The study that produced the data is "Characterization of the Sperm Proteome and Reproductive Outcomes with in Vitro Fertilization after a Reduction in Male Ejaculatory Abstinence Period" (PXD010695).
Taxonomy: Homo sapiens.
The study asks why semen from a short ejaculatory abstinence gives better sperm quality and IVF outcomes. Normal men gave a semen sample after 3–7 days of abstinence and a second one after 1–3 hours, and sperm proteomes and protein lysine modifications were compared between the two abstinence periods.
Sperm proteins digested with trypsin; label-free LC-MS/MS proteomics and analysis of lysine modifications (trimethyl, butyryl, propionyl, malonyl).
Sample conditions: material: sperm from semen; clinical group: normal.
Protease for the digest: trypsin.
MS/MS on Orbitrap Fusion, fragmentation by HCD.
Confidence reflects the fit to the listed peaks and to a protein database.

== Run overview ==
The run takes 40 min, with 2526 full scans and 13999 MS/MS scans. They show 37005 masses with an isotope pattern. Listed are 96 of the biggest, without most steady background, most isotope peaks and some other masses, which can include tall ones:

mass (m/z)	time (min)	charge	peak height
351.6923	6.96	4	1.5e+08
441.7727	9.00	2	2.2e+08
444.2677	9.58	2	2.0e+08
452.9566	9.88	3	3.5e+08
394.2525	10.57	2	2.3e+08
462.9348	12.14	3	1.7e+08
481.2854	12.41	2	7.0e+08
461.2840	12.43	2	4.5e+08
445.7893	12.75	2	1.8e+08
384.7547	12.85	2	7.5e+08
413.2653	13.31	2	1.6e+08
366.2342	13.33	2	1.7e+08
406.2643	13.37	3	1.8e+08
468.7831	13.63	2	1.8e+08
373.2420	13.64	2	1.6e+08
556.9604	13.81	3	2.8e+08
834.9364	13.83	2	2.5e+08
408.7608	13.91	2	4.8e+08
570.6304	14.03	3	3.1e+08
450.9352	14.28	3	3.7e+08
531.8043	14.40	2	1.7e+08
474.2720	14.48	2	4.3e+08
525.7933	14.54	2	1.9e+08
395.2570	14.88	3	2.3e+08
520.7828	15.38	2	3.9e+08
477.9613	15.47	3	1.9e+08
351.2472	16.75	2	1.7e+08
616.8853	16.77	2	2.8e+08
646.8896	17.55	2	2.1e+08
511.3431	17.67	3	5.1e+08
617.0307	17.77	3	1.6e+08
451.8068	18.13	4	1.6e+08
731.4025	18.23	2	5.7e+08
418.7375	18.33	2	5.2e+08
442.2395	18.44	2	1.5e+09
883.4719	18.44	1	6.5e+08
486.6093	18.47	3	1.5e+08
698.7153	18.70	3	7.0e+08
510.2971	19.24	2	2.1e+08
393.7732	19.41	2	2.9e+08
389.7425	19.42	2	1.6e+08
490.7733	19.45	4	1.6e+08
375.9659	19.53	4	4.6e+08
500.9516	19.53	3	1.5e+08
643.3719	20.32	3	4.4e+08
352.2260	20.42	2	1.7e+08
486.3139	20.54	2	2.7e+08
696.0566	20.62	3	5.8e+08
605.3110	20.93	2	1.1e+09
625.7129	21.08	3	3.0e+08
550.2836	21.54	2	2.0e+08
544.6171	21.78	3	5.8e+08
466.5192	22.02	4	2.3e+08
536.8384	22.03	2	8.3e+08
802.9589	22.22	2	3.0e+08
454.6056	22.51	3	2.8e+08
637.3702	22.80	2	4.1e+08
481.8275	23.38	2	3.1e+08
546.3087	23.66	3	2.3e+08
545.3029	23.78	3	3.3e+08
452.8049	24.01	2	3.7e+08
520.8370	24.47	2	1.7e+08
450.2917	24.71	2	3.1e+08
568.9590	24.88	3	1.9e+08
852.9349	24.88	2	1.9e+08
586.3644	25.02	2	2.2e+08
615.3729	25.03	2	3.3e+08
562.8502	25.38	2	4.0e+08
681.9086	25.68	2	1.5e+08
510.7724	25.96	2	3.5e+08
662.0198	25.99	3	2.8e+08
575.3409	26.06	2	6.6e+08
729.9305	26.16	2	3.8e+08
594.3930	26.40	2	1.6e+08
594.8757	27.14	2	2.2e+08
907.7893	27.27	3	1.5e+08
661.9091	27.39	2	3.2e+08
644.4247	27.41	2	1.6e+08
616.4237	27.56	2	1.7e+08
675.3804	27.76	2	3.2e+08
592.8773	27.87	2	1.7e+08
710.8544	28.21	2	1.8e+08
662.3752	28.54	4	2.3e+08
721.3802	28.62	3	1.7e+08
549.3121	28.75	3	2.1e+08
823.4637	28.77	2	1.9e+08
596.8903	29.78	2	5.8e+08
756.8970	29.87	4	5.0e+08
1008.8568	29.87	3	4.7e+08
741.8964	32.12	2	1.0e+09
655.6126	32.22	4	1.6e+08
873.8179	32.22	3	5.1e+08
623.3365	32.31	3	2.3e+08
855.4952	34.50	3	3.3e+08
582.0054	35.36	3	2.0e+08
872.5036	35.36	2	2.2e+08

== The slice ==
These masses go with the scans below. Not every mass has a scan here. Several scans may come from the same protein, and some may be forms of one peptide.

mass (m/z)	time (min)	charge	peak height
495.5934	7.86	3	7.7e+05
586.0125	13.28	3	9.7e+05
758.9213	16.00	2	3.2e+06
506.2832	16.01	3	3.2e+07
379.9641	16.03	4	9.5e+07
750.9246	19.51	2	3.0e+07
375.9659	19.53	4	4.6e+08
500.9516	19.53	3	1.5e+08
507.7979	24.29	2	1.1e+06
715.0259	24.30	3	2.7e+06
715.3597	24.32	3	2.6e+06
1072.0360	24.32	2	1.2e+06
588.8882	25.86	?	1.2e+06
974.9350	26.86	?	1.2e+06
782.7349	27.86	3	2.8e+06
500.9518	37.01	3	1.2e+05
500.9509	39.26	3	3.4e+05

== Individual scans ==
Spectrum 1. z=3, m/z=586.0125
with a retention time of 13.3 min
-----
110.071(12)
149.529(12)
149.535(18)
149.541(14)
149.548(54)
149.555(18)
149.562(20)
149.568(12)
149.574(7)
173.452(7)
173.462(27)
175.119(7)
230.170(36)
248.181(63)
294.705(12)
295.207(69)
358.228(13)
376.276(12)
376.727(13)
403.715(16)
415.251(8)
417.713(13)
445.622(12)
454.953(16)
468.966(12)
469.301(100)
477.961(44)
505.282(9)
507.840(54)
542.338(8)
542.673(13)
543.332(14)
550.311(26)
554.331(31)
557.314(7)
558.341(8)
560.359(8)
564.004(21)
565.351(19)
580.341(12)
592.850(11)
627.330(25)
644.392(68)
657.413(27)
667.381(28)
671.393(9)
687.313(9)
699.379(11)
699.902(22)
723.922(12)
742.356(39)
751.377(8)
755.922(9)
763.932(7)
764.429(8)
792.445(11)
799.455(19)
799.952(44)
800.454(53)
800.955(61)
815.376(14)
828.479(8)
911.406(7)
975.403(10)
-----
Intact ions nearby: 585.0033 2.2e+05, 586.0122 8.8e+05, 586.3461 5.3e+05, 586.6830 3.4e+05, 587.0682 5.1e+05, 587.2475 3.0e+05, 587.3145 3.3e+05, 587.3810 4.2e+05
Peaks accounted for: y1 376.276, y3 560.359, y4 657.413, y5^2 507.840, y6^2 565.351, y8^2 671.393, y9^2 699.902, b1 358.228, b2 415.251, b4 627.330, b5 742.356, b6^2 550.311, y3-NH3 543.332, prec-NH3^3 580.341, intact tag 230.170
Suggested sequence: (+229.16)-QGPDDK(+229.16)PPSK(+229.16) (99%)
Source protein: A-kinase anchor protein 3 (AKAP3, O75969)

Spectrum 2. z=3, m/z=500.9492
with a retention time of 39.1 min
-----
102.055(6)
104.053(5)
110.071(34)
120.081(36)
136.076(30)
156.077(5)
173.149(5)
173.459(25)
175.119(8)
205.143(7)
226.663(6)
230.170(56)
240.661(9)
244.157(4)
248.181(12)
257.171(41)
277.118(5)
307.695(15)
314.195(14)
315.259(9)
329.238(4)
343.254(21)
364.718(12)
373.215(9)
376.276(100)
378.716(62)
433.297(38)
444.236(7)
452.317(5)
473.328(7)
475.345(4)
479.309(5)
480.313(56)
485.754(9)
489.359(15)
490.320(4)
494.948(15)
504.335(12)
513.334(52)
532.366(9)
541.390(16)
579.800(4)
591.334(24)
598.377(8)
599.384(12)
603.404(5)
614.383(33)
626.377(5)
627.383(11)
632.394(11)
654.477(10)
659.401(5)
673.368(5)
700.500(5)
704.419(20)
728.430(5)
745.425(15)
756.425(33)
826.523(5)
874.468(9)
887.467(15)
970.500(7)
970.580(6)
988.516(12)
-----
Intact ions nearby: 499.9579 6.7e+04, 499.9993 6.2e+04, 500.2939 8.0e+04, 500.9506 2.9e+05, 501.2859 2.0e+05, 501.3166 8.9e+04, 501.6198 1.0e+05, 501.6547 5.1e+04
Peaks accounted for: y1 376.276, y2 513.334, y2^2 257.171, y3 614.383, y3^2 307.695, y4 745.425, y4^2 373.215, y5 874.468, y7^2 579.800, b1 343.254, b2 480.313, b2^2 240.661, b3 627.383, b3^2 314.195, b4 756.425, b4^2 378.716, b5 887.467, b5^2 444.236, b6 988.516, b6-H2O 970.500, b6-H2O^2 485.754, a1 315.259, a2 452.317, a3 599.384, a4 728.430, prec-H2O^3 494.948, int(FE) 277.118, imm. E 102.055, imm. M 104.053, imm. H 110.071, imm. F 120.081, intact tag 230.170
Suggested sequence: (+229.16)-LHFEMTHK(+229.16) (90%)
Source protein: A-kinase anchor protein 3 (AKAP3, O75969)

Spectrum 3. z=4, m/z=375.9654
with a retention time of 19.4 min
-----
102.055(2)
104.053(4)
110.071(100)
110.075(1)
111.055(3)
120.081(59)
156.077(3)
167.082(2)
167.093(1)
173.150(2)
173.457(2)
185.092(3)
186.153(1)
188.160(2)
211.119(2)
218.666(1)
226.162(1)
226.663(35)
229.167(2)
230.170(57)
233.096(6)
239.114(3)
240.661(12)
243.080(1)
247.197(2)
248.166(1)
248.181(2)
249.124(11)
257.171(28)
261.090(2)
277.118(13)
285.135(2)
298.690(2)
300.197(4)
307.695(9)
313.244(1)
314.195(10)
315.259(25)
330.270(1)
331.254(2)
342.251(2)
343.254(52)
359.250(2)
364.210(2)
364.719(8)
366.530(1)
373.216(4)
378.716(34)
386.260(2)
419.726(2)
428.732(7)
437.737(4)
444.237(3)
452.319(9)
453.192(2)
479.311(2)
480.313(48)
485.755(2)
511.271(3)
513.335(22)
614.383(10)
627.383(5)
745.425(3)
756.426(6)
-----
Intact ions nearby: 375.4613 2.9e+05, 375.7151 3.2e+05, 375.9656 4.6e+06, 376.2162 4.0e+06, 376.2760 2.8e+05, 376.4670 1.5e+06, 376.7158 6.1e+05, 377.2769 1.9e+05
The same neutral mass as scan 2, at another charge, but 20 min earlier. The peaks in common include that scan's b4^2, b5^2, y2, y2^2, y3, y3^2, y4 and y4^2.
Peaks accounted for: y2 513.335, y2^2 257.171, y3 614.383, y3^2 307.695, y4 745.425, y4^2 373.216, y5^2 437.737, y6^2 511.271, b1 343.254, b2 480.313, b2^2 240.661, b3 627.383, b3^2 314.195, b4 756.426, b4^2 378.716, b5^2 444.237, y1-NH3 359.250, y3-H2O^2 298.690, y4-H2O^2 364.210, y5-H2O^2 428.732, b6-H2O^2 485.755, a1 315.259, a2 452.319, int(TH-CO) 211.119, int(MT) 233.096, int(TH) 239.114, int(EM-H2O) 243.080, int(FE-CO) 249.124, int(EM) 261.090, int(FE) 277.118, int(HF) 285.135, imm. E 102.055, imm. M 104.053, imm. H 110.071, imm. F 120.081, intact tag 230.170
Suggested sequence: (+229.16)-LHFEMTHK(+229.16) (99%)
Source protein: A-kinase anchor protein 3 (AKAP3, O75969)

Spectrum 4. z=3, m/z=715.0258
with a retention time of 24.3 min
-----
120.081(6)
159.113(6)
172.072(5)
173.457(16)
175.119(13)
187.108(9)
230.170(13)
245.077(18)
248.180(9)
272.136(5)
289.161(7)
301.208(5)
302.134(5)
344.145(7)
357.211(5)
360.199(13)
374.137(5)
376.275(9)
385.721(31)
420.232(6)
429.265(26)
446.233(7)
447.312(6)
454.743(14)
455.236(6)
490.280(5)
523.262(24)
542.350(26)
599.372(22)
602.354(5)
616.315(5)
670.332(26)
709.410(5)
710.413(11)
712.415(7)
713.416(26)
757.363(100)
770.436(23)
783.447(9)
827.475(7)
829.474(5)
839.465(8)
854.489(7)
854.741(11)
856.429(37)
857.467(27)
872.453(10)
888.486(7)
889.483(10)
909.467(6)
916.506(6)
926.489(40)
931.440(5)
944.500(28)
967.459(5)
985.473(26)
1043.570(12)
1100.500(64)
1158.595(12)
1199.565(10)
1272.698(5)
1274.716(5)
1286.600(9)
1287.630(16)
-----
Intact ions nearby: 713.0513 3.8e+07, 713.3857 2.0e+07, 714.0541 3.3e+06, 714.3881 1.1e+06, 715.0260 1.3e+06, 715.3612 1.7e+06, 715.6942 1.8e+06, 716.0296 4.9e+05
Peaks accounted for: y1 175.119, y2 289.161, y3 360.199, y4 523.262, y5 670.332, y6 757.363, y7 856.429, y8 985.473, y9 1100.500, y10 1199.565, y11 1286.600, b1 301.208, b2 429.265, b3 542.350, b4 599.372, b5 713.416, b6 770.436, b7 857.467, b8 944.500, b9 1043.570, b10 1158.595, b11 1287.630, y2-NH3 272.136, y8-H2O 967.459, b7-H2O 839.465, b8-H2O 926.489, a7 829.474, a8 916.506, int(SV-CO) 159.113, int(GN) 172.072, int(SV) 187.108, int(DE) 245.077, int(SVD) 302.134, int(VDE) 344.145, imm. F 120.081, intact tag 230.170
Suggested sequence: (+229.16)-AQLGNGSSVDEVSFYANR (99%)
Source protein: A-kinase anchor protein 3 (AKAP3, O75969)

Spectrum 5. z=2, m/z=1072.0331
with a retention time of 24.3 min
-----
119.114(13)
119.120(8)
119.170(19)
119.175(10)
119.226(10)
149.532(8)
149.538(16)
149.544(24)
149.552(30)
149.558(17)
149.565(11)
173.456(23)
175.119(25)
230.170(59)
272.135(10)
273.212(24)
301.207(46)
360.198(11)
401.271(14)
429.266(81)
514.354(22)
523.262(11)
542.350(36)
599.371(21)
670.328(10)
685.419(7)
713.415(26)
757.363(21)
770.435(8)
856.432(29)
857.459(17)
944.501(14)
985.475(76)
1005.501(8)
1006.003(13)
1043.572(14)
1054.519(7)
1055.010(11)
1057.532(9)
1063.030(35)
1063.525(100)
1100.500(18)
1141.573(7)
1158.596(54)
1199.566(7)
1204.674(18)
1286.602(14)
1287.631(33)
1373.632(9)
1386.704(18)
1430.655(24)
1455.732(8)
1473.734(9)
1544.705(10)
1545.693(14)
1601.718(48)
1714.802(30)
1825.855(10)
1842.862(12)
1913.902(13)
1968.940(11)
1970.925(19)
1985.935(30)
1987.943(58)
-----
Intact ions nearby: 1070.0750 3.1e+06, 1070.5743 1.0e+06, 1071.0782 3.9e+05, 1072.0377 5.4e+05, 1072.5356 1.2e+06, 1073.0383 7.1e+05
Same neutral mass as scan 4, at another charge and at about the same time. Shared peaks include scan 4's y4, y5, y6, y7, y8, y9, y10 and y11.
Peaks accounted for: y1 175.119, y3 360.198, y4 523.262, y5 670.328, y6 757.363, y7 856.432, y8 985.475, y9 1100.500, y10 1199.566, y11 1286.602, y12 1373.632, y13 1430.655, y14 1544.705, y15 1601.718, y16 1714.802, y17 1842.862, b1 301.207, b2 429.266, b3 542.350, b4 599.371, b5 713.415, b6 770.435, b8 944.501, b9 1043.572, b10 1158.596, b11 1287.631, b12 1386.704, b13 1473.734, b17 1968.940, y2-NH3 272.135, b10-NH3 1141.573, b13-H2O 1455.732, a1 273.212, a2 401.271, a3 514.354, a5 685.419, prec-H2O^2 1063.030, prec-NH3^2 1063.525, intact tag 230.170
Suggested sequence: (+229.16)-AQLGNGSSVDEVSFYANR (99%)
Source protein: A-kinase anchor protein 3 (AKAP3, O75969)

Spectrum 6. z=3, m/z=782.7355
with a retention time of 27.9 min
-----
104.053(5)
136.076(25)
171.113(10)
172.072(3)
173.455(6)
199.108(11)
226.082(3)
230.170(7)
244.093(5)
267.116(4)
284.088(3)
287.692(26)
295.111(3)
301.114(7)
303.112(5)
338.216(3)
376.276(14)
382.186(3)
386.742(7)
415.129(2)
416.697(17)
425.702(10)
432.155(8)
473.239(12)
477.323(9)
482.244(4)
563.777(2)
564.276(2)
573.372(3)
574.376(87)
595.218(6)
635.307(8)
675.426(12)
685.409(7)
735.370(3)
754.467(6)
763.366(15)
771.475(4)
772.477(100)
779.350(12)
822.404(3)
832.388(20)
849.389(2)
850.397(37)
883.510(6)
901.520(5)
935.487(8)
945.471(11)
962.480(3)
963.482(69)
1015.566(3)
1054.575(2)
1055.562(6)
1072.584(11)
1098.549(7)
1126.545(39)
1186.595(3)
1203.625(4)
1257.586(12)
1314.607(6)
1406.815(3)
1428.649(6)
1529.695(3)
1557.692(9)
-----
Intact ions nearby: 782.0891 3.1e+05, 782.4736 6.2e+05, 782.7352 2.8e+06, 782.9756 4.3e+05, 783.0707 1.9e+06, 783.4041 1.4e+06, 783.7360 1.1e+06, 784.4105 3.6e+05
Peaks accounted for: y1 376.276, y2 477.323, y3 574.376, y3^2 287.692, y4 675.426, y4^2 338.216, y5 772.477, y5^2 386.742, y6 901.520, y7 1015.566, y8 1072.584, y9 1203.625, y5-H2O 754.467, y6-H2O 883.510, y8-H2O 1054.575, y8-NH3 1055.562, y9-NH3 1186.595, b4-NH3 763.366, b5-NH3 850.397, b6-NH3 963.482, b7-NH3 1126.545, b8-NH3 1257.586, b9-NH3 1314.607, b10-NH3 1428.649, b11-NH3 1557.692, int(PT-CO) 171.113, int(GN) 172.072, int(PT) 199.108, int(NE-H2O) 226.082, int(NE) 244.093, int(YM-CO) 267.116, int(YM) 295.111, int(GNE) 301.114, int(MGN) 303.112, int(MGNE) 432.155, imm. M 104.053, imm. Y 136.076, intact tag 230.170
Suggested sequence: (+229.16)-C(+57.02)VYQSLYMGNEPTPTK(+229.16) (99%)
Source protein: A-kinase anchor protein 3 (AKAP3, O75969)

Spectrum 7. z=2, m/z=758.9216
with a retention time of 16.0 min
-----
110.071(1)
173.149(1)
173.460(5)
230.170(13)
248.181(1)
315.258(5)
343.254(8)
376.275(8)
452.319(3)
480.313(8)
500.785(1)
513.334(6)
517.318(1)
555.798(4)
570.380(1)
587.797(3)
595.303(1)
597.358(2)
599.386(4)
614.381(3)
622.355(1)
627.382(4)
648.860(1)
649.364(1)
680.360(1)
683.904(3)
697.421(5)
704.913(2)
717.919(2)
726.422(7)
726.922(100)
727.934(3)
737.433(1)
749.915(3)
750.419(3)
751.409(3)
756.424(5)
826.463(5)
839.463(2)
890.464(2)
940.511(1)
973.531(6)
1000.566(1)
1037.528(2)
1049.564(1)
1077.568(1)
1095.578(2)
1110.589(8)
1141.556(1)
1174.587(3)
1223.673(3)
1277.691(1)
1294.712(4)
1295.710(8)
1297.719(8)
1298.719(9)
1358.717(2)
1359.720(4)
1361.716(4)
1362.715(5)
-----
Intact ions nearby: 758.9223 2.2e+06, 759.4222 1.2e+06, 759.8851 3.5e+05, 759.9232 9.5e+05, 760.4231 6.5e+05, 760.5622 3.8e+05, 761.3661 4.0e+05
Compared with scan 3, this peptide measures about 16.00 Da heavier. The peaks in common include scan 3's b1, b2, b3, b4, y2 and y3.
Peaks accounted for: y1 376.275, y2 513.334, y3 614.381, y5 890.464, y6 1037.528, y7 1174.587, y7^2 587.797, b1 343.254, b2 480.313, b3 627.382, b4 756.424, b7 1141.556, y3-NH3 597.358, y4-CH4SO 697.421, y5-CH4SO 826.463, y6-CH4SO 973.531, y7-CH4SO 1110.589, y7-CH4SO^2 555.798, b5-CH4SO 839.463, b6-CH4SO 940.511, b7-CH4SO 1077.568, a1 315.258, a2 452.319, a3 599.386, prec-CH4SO^2 726.922, prec-H2O^2 749.915, imm. H 110.071, intact tag 230.170, prec-H2O^2 iso1 750.419
Suggested sequence: (+229.16)-LHFEM(+15.99)THK(+229.16) (99%)
Source protein: A-kinase anchor protein 3 (AKAP3, O75969)

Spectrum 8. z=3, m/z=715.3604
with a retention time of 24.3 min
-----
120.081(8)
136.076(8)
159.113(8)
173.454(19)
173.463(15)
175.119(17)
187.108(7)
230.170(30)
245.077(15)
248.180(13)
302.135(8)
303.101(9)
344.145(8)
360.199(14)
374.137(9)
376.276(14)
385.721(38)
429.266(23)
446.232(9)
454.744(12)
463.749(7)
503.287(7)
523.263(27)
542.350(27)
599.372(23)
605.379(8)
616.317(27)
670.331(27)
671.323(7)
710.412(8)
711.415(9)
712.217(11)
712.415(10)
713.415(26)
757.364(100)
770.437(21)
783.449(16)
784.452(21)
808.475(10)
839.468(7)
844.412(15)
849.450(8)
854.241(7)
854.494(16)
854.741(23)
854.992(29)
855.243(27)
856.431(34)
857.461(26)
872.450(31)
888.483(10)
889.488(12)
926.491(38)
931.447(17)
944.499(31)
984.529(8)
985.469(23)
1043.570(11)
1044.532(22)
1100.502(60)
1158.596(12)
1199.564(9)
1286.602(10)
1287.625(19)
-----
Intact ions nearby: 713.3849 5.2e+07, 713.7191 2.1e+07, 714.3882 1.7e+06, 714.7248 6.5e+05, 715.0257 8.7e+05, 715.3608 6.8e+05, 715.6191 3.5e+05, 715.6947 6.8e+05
Peaks accounted for: y1 175.119, y3 360.199, y4 523.263, y5 670.331, y6 757.364, y7 856.431, y8 985.469, y9 1100.502, y10 1199.564, y11 1286.602, b2 429.266, b3 542.350, b4 599.372, b5 713.415, b6 770.437, b7 857.461, b8 944.499, b9 1043.570, b10 1158.596, b8-H2O 926.491, int(SV-CO) 159.113, int(SV) 187.108, int(DE) 245.077, int(SVD) 302.135, int(VDE) 344.145, imm. F 120.081, imm. Y 136.076, intact tag 230.170
Suggested sequence: (+229.16)-AQLGNGSSVDEVSFYANR picked at isotope +1 (99%)
Source protein: A-kinase anchor protein 3 (AKAP3, O75969)

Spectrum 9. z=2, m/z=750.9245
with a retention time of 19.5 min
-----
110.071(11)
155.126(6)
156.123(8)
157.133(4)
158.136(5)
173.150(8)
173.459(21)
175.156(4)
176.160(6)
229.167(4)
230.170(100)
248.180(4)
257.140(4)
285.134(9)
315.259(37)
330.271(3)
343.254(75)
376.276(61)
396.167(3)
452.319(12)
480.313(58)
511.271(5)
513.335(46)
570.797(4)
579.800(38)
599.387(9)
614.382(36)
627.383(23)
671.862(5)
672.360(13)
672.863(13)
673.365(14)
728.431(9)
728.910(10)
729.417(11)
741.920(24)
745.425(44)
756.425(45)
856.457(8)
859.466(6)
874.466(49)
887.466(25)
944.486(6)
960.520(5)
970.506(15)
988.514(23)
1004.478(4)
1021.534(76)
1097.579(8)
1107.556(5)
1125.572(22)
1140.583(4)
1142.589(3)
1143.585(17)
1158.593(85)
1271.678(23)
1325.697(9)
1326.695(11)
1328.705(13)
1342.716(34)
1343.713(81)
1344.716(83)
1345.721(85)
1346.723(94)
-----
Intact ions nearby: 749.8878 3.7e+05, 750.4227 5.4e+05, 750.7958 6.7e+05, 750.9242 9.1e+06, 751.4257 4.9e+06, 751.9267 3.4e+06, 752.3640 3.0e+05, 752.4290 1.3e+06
The same neutral mass as scan 3, at another charge and at about the same time. The peaks in common include that scan's b1, b2, b3, b4, y2, y3, y4 and y6^2.
Peaks accounted for: y1 376.276, y2 513.335, y3 614.382, y4 745.425, y5 874.466, y6 1021.534, y6^2 511.271, y7 1158.593, y7^2 579.800, b1 343.254, b2 480.313, b3 627.383, b4 756.425, b5 887.466, b6 988.514, b7 1125.572, y5-H2O 856.457, y7-H2O 1140.583, y7-H2O^2 570.797, b6-H2O 970.506, b7-H2O 1107.556, a1 315.259, a2 452.319, a3 599.387, a4 728.431, a5 859.466, a6 960.520, a7 1097.579, prec-H2O^2 741.920, int(HF-CO) 257.140, int(HF) 285.134, imm. H 110.071, intact tag 230.170
Suggested sequence: (+229.16)-LHFEMTHK(+229.16) (99%)
Source protein: A-kinase anchor protein 3 (AKAP3, O75969)

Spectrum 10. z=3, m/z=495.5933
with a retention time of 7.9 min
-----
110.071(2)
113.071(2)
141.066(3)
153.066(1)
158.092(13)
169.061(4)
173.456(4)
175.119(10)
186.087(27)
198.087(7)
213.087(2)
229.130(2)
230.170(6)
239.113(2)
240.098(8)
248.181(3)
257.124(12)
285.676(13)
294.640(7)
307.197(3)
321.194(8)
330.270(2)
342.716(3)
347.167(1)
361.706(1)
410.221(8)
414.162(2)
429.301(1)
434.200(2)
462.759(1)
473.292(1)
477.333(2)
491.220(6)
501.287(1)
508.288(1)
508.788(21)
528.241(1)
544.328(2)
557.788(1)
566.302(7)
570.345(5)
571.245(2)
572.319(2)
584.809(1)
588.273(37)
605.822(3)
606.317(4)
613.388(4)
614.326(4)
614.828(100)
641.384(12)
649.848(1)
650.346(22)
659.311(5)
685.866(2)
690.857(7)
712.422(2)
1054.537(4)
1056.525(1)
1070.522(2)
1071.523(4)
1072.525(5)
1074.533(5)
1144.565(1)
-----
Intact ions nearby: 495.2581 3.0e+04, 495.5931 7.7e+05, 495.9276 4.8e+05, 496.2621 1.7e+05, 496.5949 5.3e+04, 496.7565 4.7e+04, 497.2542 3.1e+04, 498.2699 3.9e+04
Peaks accounted for: y1 175.119, y3 347.167, y4 434.200, y5 491.220, y6 588.273, y6^2 294.640, y7 659.311, y8^2 508.788, y9^2 566.302, y10^2 614.828, y10^3 410.221, y11^2 650.346, y12^2 685.866, b2 186.087, b3 257.124, y6-NH3 571.245, y9-NH3^2 557.788, y10-H2O^2 605.822, y10-NH3^2 606.317, b2-NH3 169.061, b3-H2O 239.113, b3-NH3 240.098, a2 158.092, a3 229.130, int(PD) 213.087, int(PGSGD) 414.162, int(K(+229.16)A) 429.301, int(DK(+229.16)) 473.292, int(DK(+229.16)A) 544.328, int(PDK(+229.16)) 570.345, int(APDK(+229.16)) 641.384, intact tag 230.170
Suggested sequence: NAAPDK(+229.16)APGSGDR (99%)
Source protein: A-kinase anchor protein 3 (AKAP3, O75969)

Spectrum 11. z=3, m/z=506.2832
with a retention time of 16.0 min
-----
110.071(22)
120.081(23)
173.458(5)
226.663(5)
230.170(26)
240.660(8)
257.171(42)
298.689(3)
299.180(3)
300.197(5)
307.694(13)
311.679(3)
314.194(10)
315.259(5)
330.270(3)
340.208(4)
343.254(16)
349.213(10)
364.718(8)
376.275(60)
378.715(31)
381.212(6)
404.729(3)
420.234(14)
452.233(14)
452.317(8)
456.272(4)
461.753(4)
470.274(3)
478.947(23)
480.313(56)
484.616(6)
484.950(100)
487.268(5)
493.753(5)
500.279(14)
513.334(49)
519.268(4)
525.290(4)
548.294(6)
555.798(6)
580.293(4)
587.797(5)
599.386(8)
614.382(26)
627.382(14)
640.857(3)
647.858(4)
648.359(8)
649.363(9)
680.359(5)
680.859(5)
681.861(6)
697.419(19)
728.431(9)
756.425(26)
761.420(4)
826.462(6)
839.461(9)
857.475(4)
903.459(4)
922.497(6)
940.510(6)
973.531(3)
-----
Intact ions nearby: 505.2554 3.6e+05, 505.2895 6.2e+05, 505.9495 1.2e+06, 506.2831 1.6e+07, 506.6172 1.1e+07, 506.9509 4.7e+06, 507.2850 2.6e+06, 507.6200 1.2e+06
Same neutral mass as scan 7, at another charge and at about the same time. Recurring here: scan 7's b1, b2, b3, b4, y1, y2, y3 and y7^2.
Peaks accounted for: y1 376.275, y2 513.334, y2^2 257.171, y3 614.382, y3^2 307.694, y4 761.420, y4^2 381.212, y6^2 519.268, y7^2 587.797, b1 343.254, b2 480.313, b2^2 240.660, b3 627.382, b3^2 314.194, b4 756.425, b4^2 378.715, b5 903.459, b5^2 452.233, y3-H2O^2 298.689, y3-NH3^2 299.180, y4-CH4SO 697.419, y4-CH4SO^2 349.213, y5-CH4SO 826.462, y6-CH4SO 973.531, y6-CH4SO^2 487.268, y7-CH4SO^2 555.798, b5-CH4SO 839.461, b6-CH4SO 940.510, b6-H2O^2 493.753, a1 315.259, a2 452.317, a3 599.386, a4 728.431, prec-CH4SO^3 484.950, prec-H2O^3 500.279, imm. H 110.071, imm. F 120.081, intact tag 230.170
Suggested sequence: (+229.16)-LHFEM(+15.99)THK(+229.16) (99%)
Source protein: A-kinase anchor protein 3 (AKAP3, O75969)

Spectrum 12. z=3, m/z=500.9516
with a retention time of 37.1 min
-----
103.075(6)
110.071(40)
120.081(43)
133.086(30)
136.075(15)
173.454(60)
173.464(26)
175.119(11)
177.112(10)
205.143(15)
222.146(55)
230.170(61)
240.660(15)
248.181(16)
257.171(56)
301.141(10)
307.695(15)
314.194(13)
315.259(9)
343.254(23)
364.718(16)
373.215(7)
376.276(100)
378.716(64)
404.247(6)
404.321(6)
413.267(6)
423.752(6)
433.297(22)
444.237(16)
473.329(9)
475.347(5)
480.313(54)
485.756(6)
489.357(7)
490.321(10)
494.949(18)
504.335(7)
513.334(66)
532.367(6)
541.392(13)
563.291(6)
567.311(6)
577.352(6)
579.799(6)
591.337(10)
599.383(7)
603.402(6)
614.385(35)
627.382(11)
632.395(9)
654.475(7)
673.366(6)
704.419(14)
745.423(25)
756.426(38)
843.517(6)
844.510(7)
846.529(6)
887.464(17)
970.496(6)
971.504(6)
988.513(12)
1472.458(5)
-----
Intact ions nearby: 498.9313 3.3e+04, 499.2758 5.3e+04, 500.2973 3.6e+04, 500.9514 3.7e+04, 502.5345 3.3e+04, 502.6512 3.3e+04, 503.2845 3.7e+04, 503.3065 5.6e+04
Same neutral mass as scan 3, in a different charge state, but 18 min later. Recurring here: scan 3's b4^2, b5^2, y2, y2^2, y3, y3^2, y4 and y4^2.
Peaks accounted for: y1 376.276, y2 513.334, y2^2 257.171, y3 614.385, y3^2 307.695, y4 745.423, y4^2 373.215, y7^2 579.799, b1 343.254, b2 480.313, b2^2 240.660, b3 627.382, b3^2 314.194, b4 756.426, b4^2 378.716, b5 887.464, b5^2 444.237, b6 988.513, b7^2 563.291, b6-H2O 970.496, b6-H2O^2 485.756, a1 315.259, a3 599.383, prec-H2O^3 494.949, imm. H 110.071, imm. F 120.081, intact tag 230.170, b6-H2O iso1 971.504
Suggested sequence: (+229.16)-LHFEMTHK(+229.16) (99%)
Source protein: A-kinase anchor protein 3 (AKAP3, O75969)

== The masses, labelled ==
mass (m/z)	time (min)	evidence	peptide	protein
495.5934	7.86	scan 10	NAAPDK(+229.16)APGSGDR	AKAP3
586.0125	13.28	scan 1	(+229.16)-QGPDDK(+229.16)PPSK(+229.16)	AKAP3
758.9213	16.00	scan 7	(+229.16)-LHFEM(+15.99)THK(+229.16)	AKAP3
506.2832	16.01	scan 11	(+229.16)-LHFEM(+15.99)THK(+229.16)	AKAP3
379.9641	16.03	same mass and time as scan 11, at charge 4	(+229.16)-LHFEM(+15.99)THK(+229.16)	AKAP3
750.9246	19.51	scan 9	(+229.16)-LHFEMTHK(+229.16)	AKAP3
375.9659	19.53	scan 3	(+229.16)-LHFEMTHK(+229.16)	AKAP3
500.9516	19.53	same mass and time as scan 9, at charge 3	(+229.16)-LHFEMTHK(+229.16)	AKAP3
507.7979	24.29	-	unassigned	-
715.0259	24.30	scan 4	(+229.16)-AQLGNGSSVDEVSFYANR	AKAP3
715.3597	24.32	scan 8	(+229.16)-AQLGNGSSVDEVSFYANR picked at isotope +1	AKAP3
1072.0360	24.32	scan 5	(+229.16)-AQLGNGSSVDEVSFYANR	AKAP3
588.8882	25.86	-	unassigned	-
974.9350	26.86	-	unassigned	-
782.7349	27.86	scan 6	(+229.16)-C(+57.02)VYQSLYMGNEPTPTK(+229.16)	AKAP3
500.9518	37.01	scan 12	(+229.16)-LHFEMTHK(+229.16)	AKAP3
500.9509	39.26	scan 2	(+229.16)-LHFEMTHK(+229.16)	AKAP3

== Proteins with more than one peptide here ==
- Scans 1, 2, 3, 4, 5, 6, 7, 8, 9, 10, 11 and 12: 5 peptides of A-kinase anchor protein 3 (AKAP3, O75969). These scans cover residues 97-104, 113-130, 154-169, 189-201 and 228-237 of its 853 residues.